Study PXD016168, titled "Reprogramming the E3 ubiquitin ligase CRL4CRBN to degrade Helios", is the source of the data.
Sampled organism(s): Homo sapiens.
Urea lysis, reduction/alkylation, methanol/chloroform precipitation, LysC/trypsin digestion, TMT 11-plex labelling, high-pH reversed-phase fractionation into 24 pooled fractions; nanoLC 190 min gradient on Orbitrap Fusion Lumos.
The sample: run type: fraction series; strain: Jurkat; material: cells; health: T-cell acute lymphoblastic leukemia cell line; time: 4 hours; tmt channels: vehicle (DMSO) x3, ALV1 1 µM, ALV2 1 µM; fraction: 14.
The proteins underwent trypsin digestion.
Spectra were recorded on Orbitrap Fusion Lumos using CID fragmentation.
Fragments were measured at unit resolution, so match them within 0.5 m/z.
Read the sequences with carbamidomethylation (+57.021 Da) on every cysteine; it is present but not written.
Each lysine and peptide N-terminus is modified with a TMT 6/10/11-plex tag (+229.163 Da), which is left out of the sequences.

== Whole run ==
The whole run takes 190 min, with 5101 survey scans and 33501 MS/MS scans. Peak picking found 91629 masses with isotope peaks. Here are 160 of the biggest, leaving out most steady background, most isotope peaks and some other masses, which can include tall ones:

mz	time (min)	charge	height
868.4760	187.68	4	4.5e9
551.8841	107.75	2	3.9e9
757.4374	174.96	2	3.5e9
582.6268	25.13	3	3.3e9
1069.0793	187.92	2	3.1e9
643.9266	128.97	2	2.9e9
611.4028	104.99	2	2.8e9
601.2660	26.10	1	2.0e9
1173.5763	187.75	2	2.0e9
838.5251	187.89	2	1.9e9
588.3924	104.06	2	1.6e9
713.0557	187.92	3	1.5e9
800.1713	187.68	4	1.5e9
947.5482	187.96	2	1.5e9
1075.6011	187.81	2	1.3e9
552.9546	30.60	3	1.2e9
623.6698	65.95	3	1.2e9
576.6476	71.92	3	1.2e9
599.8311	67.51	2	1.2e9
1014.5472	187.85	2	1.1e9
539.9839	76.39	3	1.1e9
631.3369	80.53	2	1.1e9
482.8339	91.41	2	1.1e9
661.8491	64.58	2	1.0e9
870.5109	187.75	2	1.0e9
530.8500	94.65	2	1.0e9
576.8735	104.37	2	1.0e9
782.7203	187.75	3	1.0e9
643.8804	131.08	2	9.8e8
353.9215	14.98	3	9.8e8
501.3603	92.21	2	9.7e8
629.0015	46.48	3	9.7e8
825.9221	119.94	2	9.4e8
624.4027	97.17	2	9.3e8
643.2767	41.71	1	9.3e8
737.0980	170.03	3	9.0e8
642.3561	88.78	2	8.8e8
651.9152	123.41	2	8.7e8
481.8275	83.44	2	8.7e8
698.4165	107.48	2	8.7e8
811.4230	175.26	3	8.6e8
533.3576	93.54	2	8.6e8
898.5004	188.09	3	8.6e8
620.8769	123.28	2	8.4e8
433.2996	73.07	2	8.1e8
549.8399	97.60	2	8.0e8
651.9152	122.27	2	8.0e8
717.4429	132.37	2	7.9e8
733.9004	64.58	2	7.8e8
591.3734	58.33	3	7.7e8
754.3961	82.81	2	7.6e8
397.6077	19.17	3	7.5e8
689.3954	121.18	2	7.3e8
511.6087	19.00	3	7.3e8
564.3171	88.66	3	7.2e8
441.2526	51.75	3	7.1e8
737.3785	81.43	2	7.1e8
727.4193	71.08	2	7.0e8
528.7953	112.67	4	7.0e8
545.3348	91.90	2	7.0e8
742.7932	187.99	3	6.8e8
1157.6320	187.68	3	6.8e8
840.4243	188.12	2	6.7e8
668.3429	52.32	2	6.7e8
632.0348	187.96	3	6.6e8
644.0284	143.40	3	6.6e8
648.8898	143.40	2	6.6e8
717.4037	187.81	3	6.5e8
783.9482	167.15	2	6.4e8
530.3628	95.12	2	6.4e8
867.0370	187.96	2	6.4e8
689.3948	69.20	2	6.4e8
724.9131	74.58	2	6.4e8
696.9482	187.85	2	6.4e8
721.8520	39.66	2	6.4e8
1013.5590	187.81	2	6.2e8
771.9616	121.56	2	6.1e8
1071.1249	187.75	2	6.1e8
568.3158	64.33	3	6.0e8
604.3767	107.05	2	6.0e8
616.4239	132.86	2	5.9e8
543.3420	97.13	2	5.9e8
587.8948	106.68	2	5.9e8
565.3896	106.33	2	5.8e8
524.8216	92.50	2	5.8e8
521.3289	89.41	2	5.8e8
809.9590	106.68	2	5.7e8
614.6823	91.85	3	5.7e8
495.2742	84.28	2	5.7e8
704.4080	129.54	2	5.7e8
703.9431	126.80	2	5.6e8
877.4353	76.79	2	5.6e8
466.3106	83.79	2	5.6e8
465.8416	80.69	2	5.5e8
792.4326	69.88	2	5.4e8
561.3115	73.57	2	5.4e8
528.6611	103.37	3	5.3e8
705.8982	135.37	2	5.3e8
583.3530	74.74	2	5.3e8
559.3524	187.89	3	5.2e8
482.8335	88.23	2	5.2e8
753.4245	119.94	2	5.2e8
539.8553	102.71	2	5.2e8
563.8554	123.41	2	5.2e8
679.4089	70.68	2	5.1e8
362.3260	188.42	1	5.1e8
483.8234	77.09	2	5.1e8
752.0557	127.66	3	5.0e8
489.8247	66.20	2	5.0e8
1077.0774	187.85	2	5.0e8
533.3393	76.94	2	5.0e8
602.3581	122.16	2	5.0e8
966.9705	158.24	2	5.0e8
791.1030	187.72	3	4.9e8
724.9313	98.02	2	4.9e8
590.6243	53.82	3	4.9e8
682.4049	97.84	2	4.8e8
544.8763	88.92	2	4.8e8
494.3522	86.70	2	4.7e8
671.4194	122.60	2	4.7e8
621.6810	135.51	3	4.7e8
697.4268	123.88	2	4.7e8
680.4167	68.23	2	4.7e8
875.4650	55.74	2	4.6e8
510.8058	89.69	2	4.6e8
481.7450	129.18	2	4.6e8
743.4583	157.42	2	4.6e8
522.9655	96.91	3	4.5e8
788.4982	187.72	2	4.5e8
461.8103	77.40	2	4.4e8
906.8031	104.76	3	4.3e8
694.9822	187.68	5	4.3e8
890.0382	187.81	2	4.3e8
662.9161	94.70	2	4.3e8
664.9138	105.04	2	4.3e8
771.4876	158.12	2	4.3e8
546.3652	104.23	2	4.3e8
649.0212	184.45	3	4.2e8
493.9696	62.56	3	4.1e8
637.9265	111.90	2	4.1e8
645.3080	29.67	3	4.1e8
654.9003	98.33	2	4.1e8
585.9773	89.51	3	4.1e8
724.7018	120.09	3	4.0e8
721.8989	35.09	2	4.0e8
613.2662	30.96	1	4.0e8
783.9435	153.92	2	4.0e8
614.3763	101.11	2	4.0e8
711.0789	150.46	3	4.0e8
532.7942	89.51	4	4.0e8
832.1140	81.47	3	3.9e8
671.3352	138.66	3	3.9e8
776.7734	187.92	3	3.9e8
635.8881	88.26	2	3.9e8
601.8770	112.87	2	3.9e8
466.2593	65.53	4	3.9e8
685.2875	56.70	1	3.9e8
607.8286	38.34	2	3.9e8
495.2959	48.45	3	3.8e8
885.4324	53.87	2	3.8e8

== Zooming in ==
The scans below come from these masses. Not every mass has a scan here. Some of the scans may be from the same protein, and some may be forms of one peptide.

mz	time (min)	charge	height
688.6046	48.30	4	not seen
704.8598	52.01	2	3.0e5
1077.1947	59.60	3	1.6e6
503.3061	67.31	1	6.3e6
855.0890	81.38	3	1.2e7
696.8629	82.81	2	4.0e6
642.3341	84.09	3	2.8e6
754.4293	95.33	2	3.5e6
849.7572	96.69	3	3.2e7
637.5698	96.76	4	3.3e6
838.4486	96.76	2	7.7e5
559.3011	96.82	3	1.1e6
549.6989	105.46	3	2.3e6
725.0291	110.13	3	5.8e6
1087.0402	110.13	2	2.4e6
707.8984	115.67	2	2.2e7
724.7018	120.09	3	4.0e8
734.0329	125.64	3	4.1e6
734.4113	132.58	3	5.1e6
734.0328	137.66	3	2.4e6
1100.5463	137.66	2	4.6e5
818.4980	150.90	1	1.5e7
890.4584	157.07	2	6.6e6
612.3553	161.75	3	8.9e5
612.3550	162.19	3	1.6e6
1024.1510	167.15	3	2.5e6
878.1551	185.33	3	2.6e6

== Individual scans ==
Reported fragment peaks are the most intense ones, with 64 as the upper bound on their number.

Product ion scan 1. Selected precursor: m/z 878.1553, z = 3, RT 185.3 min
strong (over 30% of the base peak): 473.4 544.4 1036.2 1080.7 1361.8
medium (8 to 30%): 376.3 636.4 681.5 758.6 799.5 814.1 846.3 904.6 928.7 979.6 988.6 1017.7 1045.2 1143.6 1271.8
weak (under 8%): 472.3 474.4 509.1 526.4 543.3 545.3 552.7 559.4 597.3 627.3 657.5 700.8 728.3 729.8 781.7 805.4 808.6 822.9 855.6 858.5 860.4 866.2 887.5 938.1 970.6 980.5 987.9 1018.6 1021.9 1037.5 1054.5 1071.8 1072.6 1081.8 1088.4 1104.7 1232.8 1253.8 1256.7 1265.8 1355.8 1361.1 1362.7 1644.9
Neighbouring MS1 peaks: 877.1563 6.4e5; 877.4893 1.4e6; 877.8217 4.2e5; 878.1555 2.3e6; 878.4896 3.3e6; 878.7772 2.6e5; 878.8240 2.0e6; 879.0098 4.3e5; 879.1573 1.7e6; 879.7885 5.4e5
Leading candidate: AEEFVVLSQEPSVTETIAPK
Posterior probability: 99%
From: E1A-binding protein p400 (EP400, Q96L91)
Peak assignments: 1036.2: b17-H2O++; 1080.7: b18++; 473.4: y2+; 544.4: y3+; 1361.8: b10+; 1017.7: b7+; 988.6: y7+; 1045.2: b17++; 681.5: b10++; 814.1: b13-H2O++; 904.6: b6+; 979.6: b16-H2O++; 376.3: y1+; 636.4: y10++; 1271.8: y10+; 758.6: y5+; 799.5: y13-H2O++; 805.4: b5+; 657.5: y4+; 1232.8: b9+; 1071.8: b18-H2O++; 1644.9: b13+; 822.9: b13++; 1362.7: b10+ isotope; 1104.7: b8+; 1037.5: y17++; 526.4: y3-H2O+; 1018.6: b7+ isotope; 887.5: y6+; 938.1: b15++; 545.3: y3+ isotope; 700.8: y11++; 1253.8: y10-H2O+; 474.4: y2+ isotope; 808.6: y13++; 559.4: b3+

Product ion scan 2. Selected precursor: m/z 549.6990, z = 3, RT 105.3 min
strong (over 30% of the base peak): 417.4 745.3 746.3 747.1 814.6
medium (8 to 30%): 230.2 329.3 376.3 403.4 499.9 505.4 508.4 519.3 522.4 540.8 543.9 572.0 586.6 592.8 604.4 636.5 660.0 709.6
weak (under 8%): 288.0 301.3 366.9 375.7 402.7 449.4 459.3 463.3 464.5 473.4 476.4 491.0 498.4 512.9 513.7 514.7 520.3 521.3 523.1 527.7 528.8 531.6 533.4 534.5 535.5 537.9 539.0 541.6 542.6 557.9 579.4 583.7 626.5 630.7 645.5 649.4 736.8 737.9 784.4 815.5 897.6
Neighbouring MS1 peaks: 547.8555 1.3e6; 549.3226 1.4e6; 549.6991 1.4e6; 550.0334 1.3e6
Leading candidate: VFKPIVEK
Posterior probability: 99%
From: RNA 3'-terminal phosphate cyclase (RTCA, O00442)
Peak assignments: 417.4: b3++; 814.6: y5+; 660.0: y7++; 636.5: b7++; 522.4: b5++; 376.3: y1+; 505.4: y2+; 572.0: b6++; 604.4: y3+; 329.3: b1+; 586.6: y6++; 543.9: precursor-H2O+++; 476.4: b2+; 301.3: a1+

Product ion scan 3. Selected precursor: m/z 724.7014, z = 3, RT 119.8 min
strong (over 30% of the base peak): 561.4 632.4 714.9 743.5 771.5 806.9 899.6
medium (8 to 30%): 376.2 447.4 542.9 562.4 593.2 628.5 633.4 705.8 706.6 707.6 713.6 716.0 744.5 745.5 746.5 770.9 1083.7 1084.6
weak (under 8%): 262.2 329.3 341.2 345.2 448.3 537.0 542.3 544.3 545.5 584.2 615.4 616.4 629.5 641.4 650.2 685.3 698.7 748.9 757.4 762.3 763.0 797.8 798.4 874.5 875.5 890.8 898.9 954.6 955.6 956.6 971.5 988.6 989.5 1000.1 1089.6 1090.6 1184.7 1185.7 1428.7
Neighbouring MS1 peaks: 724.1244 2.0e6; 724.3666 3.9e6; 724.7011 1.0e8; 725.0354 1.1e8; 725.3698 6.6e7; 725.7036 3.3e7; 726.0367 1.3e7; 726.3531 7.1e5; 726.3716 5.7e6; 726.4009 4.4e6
Leading candidate: VWLDPNETNEIANANSR
Posterior probability: 99%
From: Large ribosomal subunit protein eL19 (RPL19, P84098)
Peak assignments: 632.4: y6+; 743.5: b4+; 561.4: y5+; 633.4: y6+ isotope; 745.5: y7+; 746.5: y7+ isotope; 593.2: b8++; 706.6: y13-H2O++; 562.4: y5+ isotope; 447.4: y4+; 628.5: b3+; 1083.7: b7+; 376.2: y3+; 770.9: b11++; 615.4: y6-NH3+; 874.5: y8+; 988.6: y9+; 1184.7: b8+; 875.5: y8+ isotope; 545.5: y10++; 629.5: b3+ isotope; 954.6: b6+; 898.9: b14++; 544.3: y5-NH3+; 971.5: y9-NH3+; 616.4: y6-NH3+ isotope; 1089.6: y10+; 262.2: y2+; 448.3: y4+ isotope; 329.3: b1+

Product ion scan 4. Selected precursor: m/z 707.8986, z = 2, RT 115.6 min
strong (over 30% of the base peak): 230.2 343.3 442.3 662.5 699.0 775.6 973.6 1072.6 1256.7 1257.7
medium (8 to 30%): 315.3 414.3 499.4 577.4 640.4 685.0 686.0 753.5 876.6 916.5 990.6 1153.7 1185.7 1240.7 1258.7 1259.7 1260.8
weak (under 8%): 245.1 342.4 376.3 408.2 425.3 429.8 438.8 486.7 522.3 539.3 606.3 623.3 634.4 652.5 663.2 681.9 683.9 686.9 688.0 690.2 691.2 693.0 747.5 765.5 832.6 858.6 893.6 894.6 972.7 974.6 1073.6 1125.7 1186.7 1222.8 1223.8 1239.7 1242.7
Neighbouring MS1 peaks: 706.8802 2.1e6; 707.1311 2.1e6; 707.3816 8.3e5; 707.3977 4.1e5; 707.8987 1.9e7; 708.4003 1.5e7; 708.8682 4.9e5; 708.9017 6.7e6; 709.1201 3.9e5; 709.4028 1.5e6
Leading candidate: LVGYITNYSR
Posterior probability: 99%
From: Glutathione-specific gamma-glutamylcyclotransferase 2 (CHAC2, Q8WUX2)
Peak assignments: 1072.6: y9+; 973.6: y8+; 343.3: b1+; 699.0: precursor-H2O++; 775.6: b5+; 662.5: b4+; 442.3: b2+; 990.6: b7+; 315.3: a1+; 876.6: b6+; 1240.7: b9+; 753.5: y6+; 499.4: b3+; 1153.7: b8+; 640.4: y5+; 916.5: y7+; 414.3: a2+; 634.4: a4+; 1073.6: y9+ isotope; 539.3: y4+; 974.6: y8+ isotope; 522.3: y4-NH3+; 408.2: y3-NH3+; 858.6: b6-H2O+; 972.7: b7-H2O+; 425.3: y3+; 623.3: y5-NH3+; 1125.7: a8+; 747.5: a5+; 1222.8: b9-H2O+; 245.1: y2-NH3+

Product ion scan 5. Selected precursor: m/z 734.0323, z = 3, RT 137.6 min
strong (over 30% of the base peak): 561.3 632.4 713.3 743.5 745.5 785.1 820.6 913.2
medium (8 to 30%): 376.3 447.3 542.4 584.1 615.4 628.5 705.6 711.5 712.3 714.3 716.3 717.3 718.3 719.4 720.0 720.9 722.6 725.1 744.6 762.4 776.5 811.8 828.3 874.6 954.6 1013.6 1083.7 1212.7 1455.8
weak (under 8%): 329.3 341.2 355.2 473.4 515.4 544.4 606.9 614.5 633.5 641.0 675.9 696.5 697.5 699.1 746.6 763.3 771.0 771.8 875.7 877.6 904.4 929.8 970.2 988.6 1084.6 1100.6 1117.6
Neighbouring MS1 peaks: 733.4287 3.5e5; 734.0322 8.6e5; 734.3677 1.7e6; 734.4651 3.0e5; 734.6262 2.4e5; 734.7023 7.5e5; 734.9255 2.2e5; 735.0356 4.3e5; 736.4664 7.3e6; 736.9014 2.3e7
Compared with scan 3, this peptide measures about 27.99 Da heavier. Shared peaks include that scan's b7+, y3+, y4+, y5+, y6+, y7+, y8+ and y9+. Moved by the same mass, divided by the ion's charge: that scan's b8+ to 1212.7, b8++ to 606.9, b11++ to 785.1, b14++ to 913.2, y10+ to 1117.6.
Leading candidate: VWLDPNET(fo)NEIANANSR
Posterior probability: 90%
From: Large ribosomal subunit protein eL19 (RPL19, P84098)
Peak assignments: 632.4: y6+; 743.5: b4+; 785.1: b11++; 913.2: b14++; 561.3: y5+; 745.5: y7+; 820.6: b12++; 542.4: b7++; 1083.7: b7+; 628.5: b3+; 376.3: y3+; 447.3: y4+; 1212.7: b8+; 719.4: b10-H2O++; 954.6: b6+; 1455.8: b10+; 744.6: b4+ isotope; 1013.6: b16++; 874.6: y8+; 633.5: y6+ isotope; 544.4: y5-NH3+; 746.6: y7+ isotope; 1100.6: y10-NH3+; 988.6: y9+; 1117.6: y10+; 606.9: b8++; 329.3: b1+; 970.2: b15++; 1084.6: b7+ isotope; 614.5: y6-H2O+; 877.6: b13++; 515.4: b2+

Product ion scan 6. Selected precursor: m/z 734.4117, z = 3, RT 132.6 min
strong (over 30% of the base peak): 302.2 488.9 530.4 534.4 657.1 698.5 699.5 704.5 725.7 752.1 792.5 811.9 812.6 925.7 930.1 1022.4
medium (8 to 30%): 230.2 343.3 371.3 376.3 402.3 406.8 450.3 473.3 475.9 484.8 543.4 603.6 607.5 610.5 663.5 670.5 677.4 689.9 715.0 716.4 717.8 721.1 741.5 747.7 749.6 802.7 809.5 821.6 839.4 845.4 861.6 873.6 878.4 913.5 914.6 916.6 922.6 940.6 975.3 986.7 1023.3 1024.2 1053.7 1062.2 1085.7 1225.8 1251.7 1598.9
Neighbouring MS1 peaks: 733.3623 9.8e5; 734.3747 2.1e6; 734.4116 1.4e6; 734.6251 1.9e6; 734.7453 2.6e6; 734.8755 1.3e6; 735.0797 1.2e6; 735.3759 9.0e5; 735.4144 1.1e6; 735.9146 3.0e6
Leading candidate: LLQDLQLGDEEDARK
Posterior probability: 99%
From: Ribosome biogenesis protein BMS1 homolog (BMS1, Q14692)
Peak assignments: 752.1: y11++; 488.9: y6++; 812.6: b5+; 302.2: y3++; 930.1: y14++; 1225.8: b9+; 376.3: y1+; 1598.9: b12+; 343.3: b1+; 922.6: b6-H2O+; 940.6: b6+; 913.5: b14++; 873.6: y13++; 809.5: y12++; 1053.7: b7+; 603.6: y3+

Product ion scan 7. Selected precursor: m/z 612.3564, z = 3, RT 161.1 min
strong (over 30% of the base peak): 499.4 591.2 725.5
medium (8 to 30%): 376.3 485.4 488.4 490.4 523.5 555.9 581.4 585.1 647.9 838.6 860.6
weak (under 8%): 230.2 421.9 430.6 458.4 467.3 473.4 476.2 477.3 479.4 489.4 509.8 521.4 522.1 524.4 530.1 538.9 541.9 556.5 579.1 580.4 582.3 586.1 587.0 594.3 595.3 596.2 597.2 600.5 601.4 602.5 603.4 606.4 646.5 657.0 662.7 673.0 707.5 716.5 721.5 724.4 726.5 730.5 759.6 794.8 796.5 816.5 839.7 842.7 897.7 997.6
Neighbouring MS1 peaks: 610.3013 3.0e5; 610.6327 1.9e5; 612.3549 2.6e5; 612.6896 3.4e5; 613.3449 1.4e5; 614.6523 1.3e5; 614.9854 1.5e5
Leading candidate: IM(ox)GVLTHLDSFK
Posterior probability: 99%
From: Ribosome biogenesis protein BMS1 homolog (BMS1, Q14692)
Peak assignments: 725.5: y4+; 499.4: b7++; 838.6: y5+; 555.9: b8++; 376.3: y1+; 490.4: b2+; 860.6: b6+; 523.5: y2+; 488.4: y6++; 647.9: b10-H2O++; 759.6: b5+; 657.0: b10++; 839.7: y5+ isotope; 646.5: b4+; 707.5: y4-H2O+; 538.9: y7++; 730.5: b11++; 726.5: y4+ isotope; 524.4: y2+ isotope; 997.6: b7+

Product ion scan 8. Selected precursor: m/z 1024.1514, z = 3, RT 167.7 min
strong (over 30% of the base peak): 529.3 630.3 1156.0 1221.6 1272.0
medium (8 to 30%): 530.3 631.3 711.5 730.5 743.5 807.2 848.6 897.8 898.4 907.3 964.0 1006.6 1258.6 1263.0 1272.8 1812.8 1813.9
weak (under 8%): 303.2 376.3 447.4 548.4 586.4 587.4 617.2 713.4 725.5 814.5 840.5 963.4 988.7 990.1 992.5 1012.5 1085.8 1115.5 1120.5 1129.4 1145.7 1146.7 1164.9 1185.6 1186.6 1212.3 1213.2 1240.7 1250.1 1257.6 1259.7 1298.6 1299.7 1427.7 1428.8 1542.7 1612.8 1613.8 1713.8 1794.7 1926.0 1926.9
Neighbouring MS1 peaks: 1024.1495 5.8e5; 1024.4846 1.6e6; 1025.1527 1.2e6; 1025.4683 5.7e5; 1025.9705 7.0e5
Leading candidate: ENSSEMDYLENATVIDESALTPEQR
Posterior probability: 99%
From: Terminal uridylyltransferase 4 (TUT4, Q5TAX3)
Peak assignments: 1272.0: b21++; 529.3: y4+; 630.3: y5+; 1156.0: b19-H2O++; 1263.0: b21-H2O++ or b21-NH3++; 1812.8: b14+; 897.8: b14-H2O++; 631.3: y5+ isotope; 807.2: b12++; 848.6: b13-H2O++; 530.3: y4+ isotope; 907.3: b6+; 743.5: y6+; 1258.6: y11+; 1612.8: b12+; 1926.9: b15+ isotope; 963.4: b15++; 1185.6: b8+; 1427.7: b10+; 1299.7: y23++; 1298.6: b9+; 725.5: y6-H2O+; 1926.0: b15+; 1613.8: b12+ isotope; 1713.8: b13+; 1259.7: y11+ isotope; 303.2: y2+; 1428.8: b10+ isotope; 1794.7: b14-H2O+; 814.5: y7+; 1145.7: y10+; 1240.7: y11-H2O+

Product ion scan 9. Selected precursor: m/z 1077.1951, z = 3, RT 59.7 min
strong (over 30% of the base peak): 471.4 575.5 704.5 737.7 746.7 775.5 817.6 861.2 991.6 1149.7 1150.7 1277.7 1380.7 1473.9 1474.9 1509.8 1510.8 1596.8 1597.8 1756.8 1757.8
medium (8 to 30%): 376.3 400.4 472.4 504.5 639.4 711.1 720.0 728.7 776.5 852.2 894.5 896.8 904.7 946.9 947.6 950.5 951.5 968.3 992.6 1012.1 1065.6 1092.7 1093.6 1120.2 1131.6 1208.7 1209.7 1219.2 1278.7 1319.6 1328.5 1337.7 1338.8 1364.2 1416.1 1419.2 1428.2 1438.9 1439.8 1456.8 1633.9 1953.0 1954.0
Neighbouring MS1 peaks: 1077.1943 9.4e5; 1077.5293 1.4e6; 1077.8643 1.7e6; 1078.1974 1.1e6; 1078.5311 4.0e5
Leading candidate: VAAPPNDGQEETASCPVQGTSEAEAQK
Posterior probability: 99%
From: Zinc finger and SCAN domain-containing protein 29 (ZSCAN29, Q8IWY8)
Peak assignments: 471.4: b3+; 737.7: y12++; 746.7: b13-H2O++; 1149.7: y9+; 1473.9: y12+; 1757.8: b15+ isotope; 1756.8: b15+; 1474.9: y12+ isotope; 1509.8: b13+; 861.2: y14++; 817.6: y13++; 1510.8: b13+ isotope; 775.5: y5+; 575.5: y3+; 1150.7: y9+ isotope; 1597.8: b14+ isotope; 1596.8: b14+; 1277.7: y10+; 991.6: y7+; 704.5: y4+; 1337.7: b11+; 504.5: y2+; 1438.9: b12+; 376.3: y1+; 400.4: b2+; 1328.5: b24++; 1338.8: b11+ isotope; 639.4: y10++; 720.0: b12++; 1278.7: y10+ isotope; 896.8: y15++; 1092.7: y8+; 904.7: y6+; 472.4: b3+ isotope; 992.6: y7+ isotope; 1439.8: b12+ isotope; 946.9: y16++; 1120.2: b20++; 894.5: b7+; 1208.7: b10+; 852.2: y14-H2O++; 1209.7: b10+ isotope; 1633.9: y13+; 1093.6: y8+ isotope; 1456.8: y12-NH3+; 1953.0: b17+; 776.5: y5+ isotope; 1416.1: y25++; 1219.2: b22-H2O++

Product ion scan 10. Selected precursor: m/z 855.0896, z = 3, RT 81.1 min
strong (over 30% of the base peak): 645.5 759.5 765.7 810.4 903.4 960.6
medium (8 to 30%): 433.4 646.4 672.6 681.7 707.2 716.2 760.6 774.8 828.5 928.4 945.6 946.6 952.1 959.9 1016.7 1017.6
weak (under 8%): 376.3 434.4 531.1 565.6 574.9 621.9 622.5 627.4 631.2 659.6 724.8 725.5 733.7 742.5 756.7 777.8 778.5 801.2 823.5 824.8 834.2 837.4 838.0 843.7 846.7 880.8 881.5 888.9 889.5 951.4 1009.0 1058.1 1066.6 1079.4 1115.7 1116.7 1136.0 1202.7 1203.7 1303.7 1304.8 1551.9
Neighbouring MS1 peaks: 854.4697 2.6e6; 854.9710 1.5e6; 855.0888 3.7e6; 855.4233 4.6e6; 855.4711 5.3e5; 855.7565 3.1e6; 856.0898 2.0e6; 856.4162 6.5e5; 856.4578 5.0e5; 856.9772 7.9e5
Leading candidate: M(ox)SQSHEDSLTSVAWNPDGK
Posterior probability: 99%
From: WD repeat-containing protein 26 (WDR26, Q9H7D7)
Peak assignments: 810.4: y13++ or b13++; 765.7: b12-H2O++; 645.5: y4+; 903.4: b14++; 759.5: y5+; 945.6: y6+; 1016.7: y7+; 646.4: y4+ isotope; 716.2: b11-H2O++ or b11-NH3++; 760.6: y5+ isotope; 959.9: b15++; 1017.6: y7+ isotope; 774.8: b12++; 433.4: y2+; 681.7: b10++; 672.6: b10-H2O++; 928.4: b6-NH3+ or y6-NH3+; 621.9: b9-H2O++; 1202.7: y9+; 724.8: b11++; 1115.7: y8+; 627.4: y4-H2O+; 434.4: y2+ isotope; 1303.7: y10+; 742.5: y5-NH3+; 1116.7: y8+ isotope; 376.3: y1+

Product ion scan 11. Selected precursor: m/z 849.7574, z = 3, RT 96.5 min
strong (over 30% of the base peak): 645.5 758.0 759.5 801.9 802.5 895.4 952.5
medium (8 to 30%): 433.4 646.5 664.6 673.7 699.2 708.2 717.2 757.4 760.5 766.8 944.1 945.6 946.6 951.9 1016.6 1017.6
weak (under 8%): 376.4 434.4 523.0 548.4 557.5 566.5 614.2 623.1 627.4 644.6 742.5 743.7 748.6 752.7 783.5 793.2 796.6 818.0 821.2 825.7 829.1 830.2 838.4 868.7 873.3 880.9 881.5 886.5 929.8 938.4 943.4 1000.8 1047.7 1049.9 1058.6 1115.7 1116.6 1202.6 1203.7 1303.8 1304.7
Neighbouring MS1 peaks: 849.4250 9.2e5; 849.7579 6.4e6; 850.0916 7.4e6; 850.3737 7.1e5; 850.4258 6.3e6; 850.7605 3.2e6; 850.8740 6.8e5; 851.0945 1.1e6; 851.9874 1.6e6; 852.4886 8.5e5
Against scan 10, this peptide measures about 16.00 Da lighter. Shared peaks include that scan's y2+, y4+, y5+, y6+, y7+, y8+, y9+ and y10+. Shifted by that mass, divided by the ion's charge: scan 10's b10++ to 673.7, b11++ to 717.2, b12++ to 766.8, b14++ to 895.4, b15++ to 951.9.
Leading candidate: MSQSHEDSLTSVAWNPDGK
Posterior probability: 99%
From: WD repeat-containing protein 26 (WDR26, Q9H7D7)
Peak assignments: 645.5: y4+; 801.9: b13++; 759.5: y5+; 895.4: b14++; 945.6: y6+; 1016.6: y7+; 646.5: y4+ isotope; 757.4: b12-H2O++; 946.6: y6+ isotope; 1017.6: y7+ isotope; 673.7: b10++; 760.5: y5+ isotope; 433.4: y2+; 766.8: b12++; 951.9: b15++; 717.2: b11++; 664.6: b10-H2O++; 752.7: y12++; 1115.7: y8+; 1202.6: y9+; 1203.7: y9+ isotope; 434.4: y2+ isotope; 627.4: y4-H2O+; 1116.6: y8+ isotope; 1303.8: y10+; 376.4: y1+

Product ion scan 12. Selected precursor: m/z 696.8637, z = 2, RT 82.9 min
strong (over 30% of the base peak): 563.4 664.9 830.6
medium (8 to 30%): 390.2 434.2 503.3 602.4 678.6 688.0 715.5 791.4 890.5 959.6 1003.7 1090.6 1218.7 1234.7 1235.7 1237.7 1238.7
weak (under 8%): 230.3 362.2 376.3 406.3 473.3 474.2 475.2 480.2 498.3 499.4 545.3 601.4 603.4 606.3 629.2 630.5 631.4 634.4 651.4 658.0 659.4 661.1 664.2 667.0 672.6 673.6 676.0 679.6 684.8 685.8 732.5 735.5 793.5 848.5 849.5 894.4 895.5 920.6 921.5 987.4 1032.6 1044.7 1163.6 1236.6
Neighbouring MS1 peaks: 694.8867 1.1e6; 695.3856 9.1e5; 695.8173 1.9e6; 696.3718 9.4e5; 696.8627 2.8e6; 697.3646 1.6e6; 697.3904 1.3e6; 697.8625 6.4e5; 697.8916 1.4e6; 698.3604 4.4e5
Leading candidate: CLVIDEMQR
Posterior probability: 99%
From: E1A-binding protein p400 (EP400, Q96L91)
Peak assignments: 830.6: b5+; 563.4: y4+; 602.4: b3+; 688.0: precursor-H2O++; 959.6: b6+; 1003.7: y8+; 503.3: b2+; 890.5: y7+; 791.4: y6+; 1218.7: b8+; 1090.6: b7+; 390.2: b1+; 715.5: b4+; 434.2: y3+; 362.2: a1+; 545.3: y4-H2O+; 603.4: b3+ isotope

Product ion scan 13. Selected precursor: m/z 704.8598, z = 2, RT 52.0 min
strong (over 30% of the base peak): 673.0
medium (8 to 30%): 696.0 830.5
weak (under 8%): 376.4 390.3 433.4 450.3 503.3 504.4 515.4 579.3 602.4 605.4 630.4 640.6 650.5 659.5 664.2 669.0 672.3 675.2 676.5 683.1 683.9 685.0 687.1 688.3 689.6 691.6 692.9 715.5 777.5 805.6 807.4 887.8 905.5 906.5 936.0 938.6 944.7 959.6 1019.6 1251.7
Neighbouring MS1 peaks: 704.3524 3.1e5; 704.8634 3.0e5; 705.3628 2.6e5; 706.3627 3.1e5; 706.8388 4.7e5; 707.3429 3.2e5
Compared with scan 12, this peptide measures about 15.99 Da heavier. Recurring here: scan 12's b1+, b3+, b4+, b5+ and b6+. Moved by the same mass: scan 12's y3+ to 450.3, y4+ to 579.3.
Leading candidate: CLVIDEM(ox)QR
Posterior probability: 99%
From: E1A-binding protein p400 (EP400, Q96L91)
Peak assignments: 830.5: b5+; 696.0: precursor-H2O++; 579.3: y4+; 602.4: b3+; 959.6: b6+; 390.3: b1+; 715.5: b4+; 450.3: y3+

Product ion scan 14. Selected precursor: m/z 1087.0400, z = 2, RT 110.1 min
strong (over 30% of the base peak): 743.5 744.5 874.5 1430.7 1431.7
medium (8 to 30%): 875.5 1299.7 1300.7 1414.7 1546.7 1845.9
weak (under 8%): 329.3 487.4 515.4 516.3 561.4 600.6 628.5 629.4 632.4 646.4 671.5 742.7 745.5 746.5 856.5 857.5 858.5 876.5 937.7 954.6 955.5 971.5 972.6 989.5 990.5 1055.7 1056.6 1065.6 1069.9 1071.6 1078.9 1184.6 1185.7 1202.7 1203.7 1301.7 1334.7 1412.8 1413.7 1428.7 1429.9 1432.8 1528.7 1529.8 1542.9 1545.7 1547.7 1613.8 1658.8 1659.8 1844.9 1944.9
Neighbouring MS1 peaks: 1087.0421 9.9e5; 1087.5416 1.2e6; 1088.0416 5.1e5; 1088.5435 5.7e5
Against scan 3, this peptide measures about 0.98 Da heavier. Shared peaks include that scan's b3+, b4+, b6+, b8+, y5+, y6+, y7+ and y8+.
Leading candidate: VWLDPNETN(deam)EIANANSR
Posterior probability: 99%
From: Large ribosomal subunit protein eL19 (RPL19, P84098)
Peak assignments: 743.5: b4+; 1430.7: y13+; 744.5: b4+ isotope; 874.5: y8+; 875.5: y8+ isotope; 1299.7: b9+; 1414.7: y13-NH3+ isotope; 1413.7: y13-NH3+; 515.4: b2+; 628.5: b3+; 989.5: y9+; 745.5: y7+; 990.5: y9+ isotope; 1545.7: y14+; 329.3: b1+; 857.5: y8-NH3+; 1055.7: a7+; 746.5: y7+ isotope; 972.6: y9-NH3+; 629.4: b3+ isotope; 856.5: y8-H2O+; 1528.7: y14-NH3+; 632.4: y6+; 1412.8: y13-H2O+; 1184.6: b8+; 516.3: b2+ isotope; 858.5: y8-NH3+ isotope; 1428.7: b10+; 1065.6: b7-H2O+; 1529.8: y14-NH3+ isotope; 971.5: y9-H2O+; 487.4: a2+; 954.6: b6+; 561.4: y5+

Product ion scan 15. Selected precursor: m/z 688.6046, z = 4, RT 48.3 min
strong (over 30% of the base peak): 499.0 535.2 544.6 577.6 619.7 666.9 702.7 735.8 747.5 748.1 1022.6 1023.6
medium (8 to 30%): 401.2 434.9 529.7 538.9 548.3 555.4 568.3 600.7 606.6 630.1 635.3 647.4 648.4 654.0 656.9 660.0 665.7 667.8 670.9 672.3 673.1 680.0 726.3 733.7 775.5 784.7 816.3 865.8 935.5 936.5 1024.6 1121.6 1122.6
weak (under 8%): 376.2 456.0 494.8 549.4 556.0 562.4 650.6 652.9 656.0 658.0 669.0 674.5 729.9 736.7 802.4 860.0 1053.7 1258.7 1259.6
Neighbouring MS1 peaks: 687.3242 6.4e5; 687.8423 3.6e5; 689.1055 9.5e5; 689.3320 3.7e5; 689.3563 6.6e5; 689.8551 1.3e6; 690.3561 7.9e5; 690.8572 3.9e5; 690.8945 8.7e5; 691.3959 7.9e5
Leading candidate: RGPAAGEQLQQQHVSCQVFPER
Posterior probability: 99%
From: Mitochondrial inner membrane protease ATP23 homolog (ATP23, Q9Y6H3)
Peak assignments: 544.6: b13+++; 1022.6: y8+; 619.7: b10++; 577.6: b14+++; 747.5: b12++; 1023.6: y8+ isotope; 735.8: b18+++; 499.0: b8++; 702.7: b17+++; 606.6: b15+++; 816.3: b13++; 548.3: y4+; 555.4: b9++; 1121.6: y9+; 401.2: y3+; 630.1: y10++; 434.9: b7++; 935.5: y7+; 775.5: y6+; 1122.6: y9+ isotope; 647.4: y5+; 784.7: b19+++; 936.5: y7+ isotope; 660.0: b16+++; 865.8: b14++; 549.4: y4+ isotope; 674.5: b11-H2O++; 860.0: b21+++; 1258.7: y10+; 1259.6: y10+ isotope

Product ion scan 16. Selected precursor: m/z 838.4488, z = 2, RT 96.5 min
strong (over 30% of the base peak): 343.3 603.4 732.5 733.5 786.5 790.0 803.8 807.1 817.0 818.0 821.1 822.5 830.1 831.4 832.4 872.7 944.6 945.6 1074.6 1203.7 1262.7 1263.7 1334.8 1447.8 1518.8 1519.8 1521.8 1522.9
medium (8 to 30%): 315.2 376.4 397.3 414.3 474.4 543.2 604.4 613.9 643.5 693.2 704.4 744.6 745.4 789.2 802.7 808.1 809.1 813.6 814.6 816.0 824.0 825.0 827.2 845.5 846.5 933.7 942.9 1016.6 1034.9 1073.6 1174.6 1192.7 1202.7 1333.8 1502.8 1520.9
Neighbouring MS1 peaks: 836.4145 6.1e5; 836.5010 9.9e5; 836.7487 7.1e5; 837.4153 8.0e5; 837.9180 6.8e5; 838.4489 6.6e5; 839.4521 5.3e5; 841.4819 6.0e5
Leading candidate: LMEEISTSAAPAAR
Posterior probability: 99%
From: E1A-binding protein p400 (EP400, Q96L91)
Peak assignments: 732.5: b4+; 831.4: y9+; 603.4: b3+; 944.6: y10+; 343.3: b1+; 1262.7: b10+; 643.5: y7+; 744.6: y8+; 1073.6: y11+; 474.4: b2+; 1333.8: y13+; 414.3: y4+; 845.5: b5+; 1202.7: y12+; 315.2: a1+; 397.3: y4-NH3+; 704.4: a4+

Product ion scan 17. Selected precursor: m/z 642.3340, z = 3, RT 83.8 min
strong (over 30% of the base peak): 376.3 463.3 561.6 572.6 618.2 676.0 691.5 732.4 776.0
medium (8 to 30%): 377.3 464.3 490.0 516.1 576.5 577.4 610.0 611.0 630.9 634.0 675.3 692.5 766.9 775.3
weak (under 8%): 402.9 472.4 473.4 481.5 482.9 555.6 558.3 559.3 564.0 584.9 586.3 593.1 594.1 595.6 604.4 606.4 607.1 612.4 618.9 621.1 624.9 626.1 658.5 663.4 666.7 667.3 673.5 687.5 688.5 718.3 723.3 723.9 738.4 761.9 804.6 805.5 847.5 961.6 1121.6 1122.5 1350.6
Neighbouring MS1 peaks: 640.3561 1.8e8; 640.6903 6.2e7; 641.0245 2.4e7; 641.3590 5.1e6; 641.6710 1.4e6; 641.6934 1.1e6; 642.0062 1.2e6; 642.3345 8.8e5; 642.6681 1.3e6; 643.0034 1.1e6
Leading candidate: ELSQCNCIDLSK
Posterior probability: 99%
From: Terminal uridylyltransferase 4 (TUT4, Q5TAX3)
Peak assignments: 463.3: y2+; 376.3: y1+; 561.6: b7++; 691.5: y4+; 618.2: b8++; 464.3: y2+ isotope; 611.0: y8-H2O++; 576.5: y3+; 377.3: y1+ isotope; 577.4: y3+ isotope; 804.6: y5+; 472.4: b2+; 687.5: b4+; 673.5: y4-H2O+; 805.5: y5+ isotope; 482.9: y6++; 847.5: b5+; 961.6: b6+; 1121.6: b7+; 402.9: y5++

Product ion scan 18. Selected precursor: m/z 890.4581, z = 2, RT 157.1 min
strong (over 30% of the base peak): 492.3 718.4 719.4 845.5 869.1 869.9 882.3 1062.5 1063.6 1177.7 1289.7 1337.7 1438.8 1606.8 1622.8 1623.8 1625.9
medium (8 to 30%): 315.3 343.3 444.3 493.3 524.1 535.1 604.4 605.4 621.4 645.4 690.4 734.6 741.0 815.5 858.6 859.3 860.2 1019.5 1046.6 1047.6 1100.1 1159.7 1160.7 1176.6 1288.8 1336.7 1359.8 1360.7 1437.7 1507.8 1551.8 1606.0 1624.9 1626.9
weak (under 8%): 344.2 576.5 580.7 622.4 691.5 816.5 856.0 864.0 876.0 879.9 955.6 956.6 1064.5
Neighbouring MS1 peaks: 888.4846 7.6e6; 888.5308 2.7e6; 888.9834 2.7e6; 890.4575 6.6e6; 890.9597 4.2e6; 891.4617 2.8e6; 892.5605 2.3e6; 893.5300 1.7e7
Leading candidate: LTCNPACLEAFVR
Posterior probability: 99%
From: Armadillo repeat-containing protein 5 (ARMC5, Q96C12)
Peak assignments: 718.4: b4+; 882.3: precursor-NH3++; 1062.5: y9+; 492.3: y4+; 719.4: b4+ isotope; 343.3: b1+; 1288.8: b9+; 1437.7: y12+; 444.3: b2+; 604.4: b3+; 1046.6: b7+; 1176.6: y10+; 690.4: a4+; 621.4: y5+; 1159.7: b8+; 315.3: a1+; 1606.0: b12+; 815.5: b5+; 1336.7: y11+; 734.6: y6+; 605.4: b3+ isotope; 1359.8: b10+; 576.5: a3+; 816.5: b5+ isotope

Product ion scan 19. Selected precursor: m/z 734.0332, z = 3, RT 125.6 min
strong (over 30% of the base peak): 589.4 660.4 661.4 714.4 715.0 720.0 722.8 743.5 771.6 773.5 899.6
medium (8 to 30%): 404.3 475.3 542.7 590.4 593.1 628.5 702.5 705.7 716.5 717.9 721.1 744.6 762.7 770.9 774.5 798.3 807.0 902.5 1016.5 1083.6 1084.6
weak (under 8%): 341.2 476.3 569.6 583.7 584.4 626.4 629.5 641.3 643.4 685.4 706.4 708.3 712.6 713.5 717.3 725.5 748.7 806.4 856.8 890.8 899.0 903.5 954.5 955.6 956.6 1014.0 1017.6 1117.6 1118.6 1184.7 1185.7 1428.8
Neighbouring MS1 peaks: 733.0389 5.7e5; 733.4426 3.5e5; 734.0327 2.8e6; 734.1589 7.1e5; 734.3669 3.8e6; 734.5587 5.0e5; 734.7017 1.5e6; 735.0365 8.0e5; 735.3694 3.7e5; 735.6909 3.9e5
The same precursor as scan 5, but 12 min earlier. A modification may sit on another residue here, which would move the fragments between the two sites. The peaks in common include scan 5's b3+, b4+, b6+, b7+ and y10+.
Leading candidate: VWLDPNETNEIANANS(fo)R
Posterior probability: 85%
From: Large ribosomal subunit protein eL19 (RPL19, P84098)
Peak assignments: 660.4: y6+; 589.4: y5+; 743.5: b4+; 714.4: b10++; 661.4: y6+ isotope; 773.5: y7+; 744.6: b4+ isotope; 590.4: y5+ isotope; 774.5: y7+ isotope; 404.3: y3+; 593.1: b8++; 1083.6: b7+; 475.3: y4+; 628.5: b3+; 770.9: b11++; 1016.5: y9+; 902.5: y8+; 643.4: y6-NH3+; 1017.6: y9+ isotope; 629.5: b3+ isotope; 1184.7: b8+; 954.5: b6+; 725.5: b4-H2O+; 476.3: y4+ isotope; 899.0: b14++; 1117.6: y10+

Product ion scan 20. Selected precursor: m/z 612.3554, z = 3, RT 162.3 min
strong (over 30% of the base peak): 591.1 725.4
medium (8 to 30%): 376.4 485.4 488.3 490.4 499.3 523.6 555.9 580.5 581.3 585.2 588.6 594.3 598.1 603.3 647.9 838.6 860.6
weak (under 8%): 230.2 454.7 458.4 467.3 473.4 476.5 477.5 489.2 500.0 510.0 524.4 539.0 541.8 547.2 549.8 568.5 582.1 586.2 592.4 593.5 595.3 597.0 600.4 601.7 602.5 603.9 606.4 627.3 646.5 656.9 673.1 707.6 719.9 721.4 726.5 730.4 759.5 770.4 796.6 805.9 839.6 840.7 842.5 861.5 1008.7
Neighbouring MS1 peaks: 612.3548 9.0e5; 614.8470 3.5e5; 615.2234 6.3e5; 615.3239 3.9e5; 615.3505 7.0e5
The same precursor as scan 7. Recurring here: that scan's b10++, b11++, y1+, y2+, y4+, y5+, y6++ and y7++.
Leading candidate: IM(ox)GVLTHLDSFK
Posterior probability: 99%
From: Ribosome biogenesis protein BMS1 homolog (BMS1, Q14692)
Peak assignments: 725.4: y4+; 499.3: b7++; 555.9: b8++; 838.6: y5+; 490.4: b2+; 523.6: y2+; 860.6: b6+; 376.4: y1+; 488.3: y6++; 647.9: b10-H2O++; 656.9: b10++; 759.5: b5+; 839.6: y5+ isotope; 726.5: y4+ isotope; 539.0: y7++; 646.5: b4+; 730.4: b11++; 861.5: b6+ isotope

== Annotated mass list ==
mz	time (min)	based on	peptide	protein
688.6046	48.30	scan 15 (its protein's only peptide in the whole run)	RGPAAGEQLQQQHVSCQVFPER	ATP23 (rests on one peptide)
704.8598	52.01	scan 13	CLVIDEM(ox)QR	EP400
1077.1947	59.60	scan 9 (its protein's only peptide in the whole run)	VAAPPNDGQEETASCPVQGTSEAEAQK	ZSCAN29 (rests on one peptide)
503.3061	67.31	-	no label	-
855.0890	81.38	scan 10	M(ox)SQSHEDSLTSVAWNPDGK	WDR26
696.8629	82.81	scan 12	CLVIDEMQR	EP400
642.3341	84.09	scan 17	ELSQCNCIDLSK	TUT4
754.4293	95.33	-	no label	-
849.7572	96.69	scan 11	MSQSHEDSLTSVAWNPDGK	WDR26
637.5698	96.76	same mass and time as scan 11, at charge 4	MSQSHEDSLTSVAWNPDGK	WDR26
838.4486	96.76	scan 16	LMEEISTSAAPAAR	EP400
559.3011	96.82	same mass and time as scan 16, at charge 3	LMEEISTSAAPAAR	EP400
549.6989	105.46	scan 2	VFKPIVEK	RTCA
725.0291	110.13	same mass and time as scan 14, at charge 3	VWLDPNETN(deam)EIANANSR	RPL19
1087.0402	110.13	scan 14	VWLDPNETN(deam)EIANANSR	RPL19
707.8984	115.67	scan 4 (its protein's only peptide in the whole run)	LVGYITNYSR	CHAC2 (rests on one peptide)
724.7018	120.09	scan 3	VWLDPNETNEIANANSR	RPL19
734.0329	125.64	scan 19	VWLDPNETNEIANANS(fo)R	RPL19
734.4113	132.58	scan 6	LLQDLQLGDEEDARK	BMS1
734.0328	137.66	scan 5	VWLDPNET(fo)NEIANANSR	RPL19
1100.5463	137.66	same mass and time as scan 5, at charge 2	VWLDPNET(fo)NEIANANSR	RPL19
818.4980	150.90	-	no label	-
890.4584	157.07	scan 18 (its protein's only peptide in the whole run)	LTCNPACLEAFVR	ARMC5 (rests on one peptide)
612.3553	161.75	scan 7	IM(ox)GVLTHLDSFK	BMS1
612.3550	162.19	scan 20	IM(ox)GVLTHLDSFK	BMS1
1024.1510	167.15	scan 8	ENSSEMDYLENATVIDESALTPEQR	TUT4
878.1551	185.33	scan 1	AEEFVVLSQEPSVTETIAPK	EP400

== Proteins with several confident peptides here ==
- Scans 1, 12, 13 and 16: 3 peptides of E1A-binding protein p400 (EP400, Q96L91). These scans cover residues 1215-1223, 1439-1452 and 2079-2098 of its 3159 residues.
- Scans 6, 7 and 20: 2 peptides of Ribosome biogenesis protein BMS1 homolog (BMS1, Q14692). These scans cover residues 25-39 and 179-190 of its 1282 residues.
- Scans 8 and 17: 2 peptides of Terminal uridylyltransferase 4 (TUT4, Q5TAX3). These scans cover residues 250-274 and 829-840 of its 1644 residues.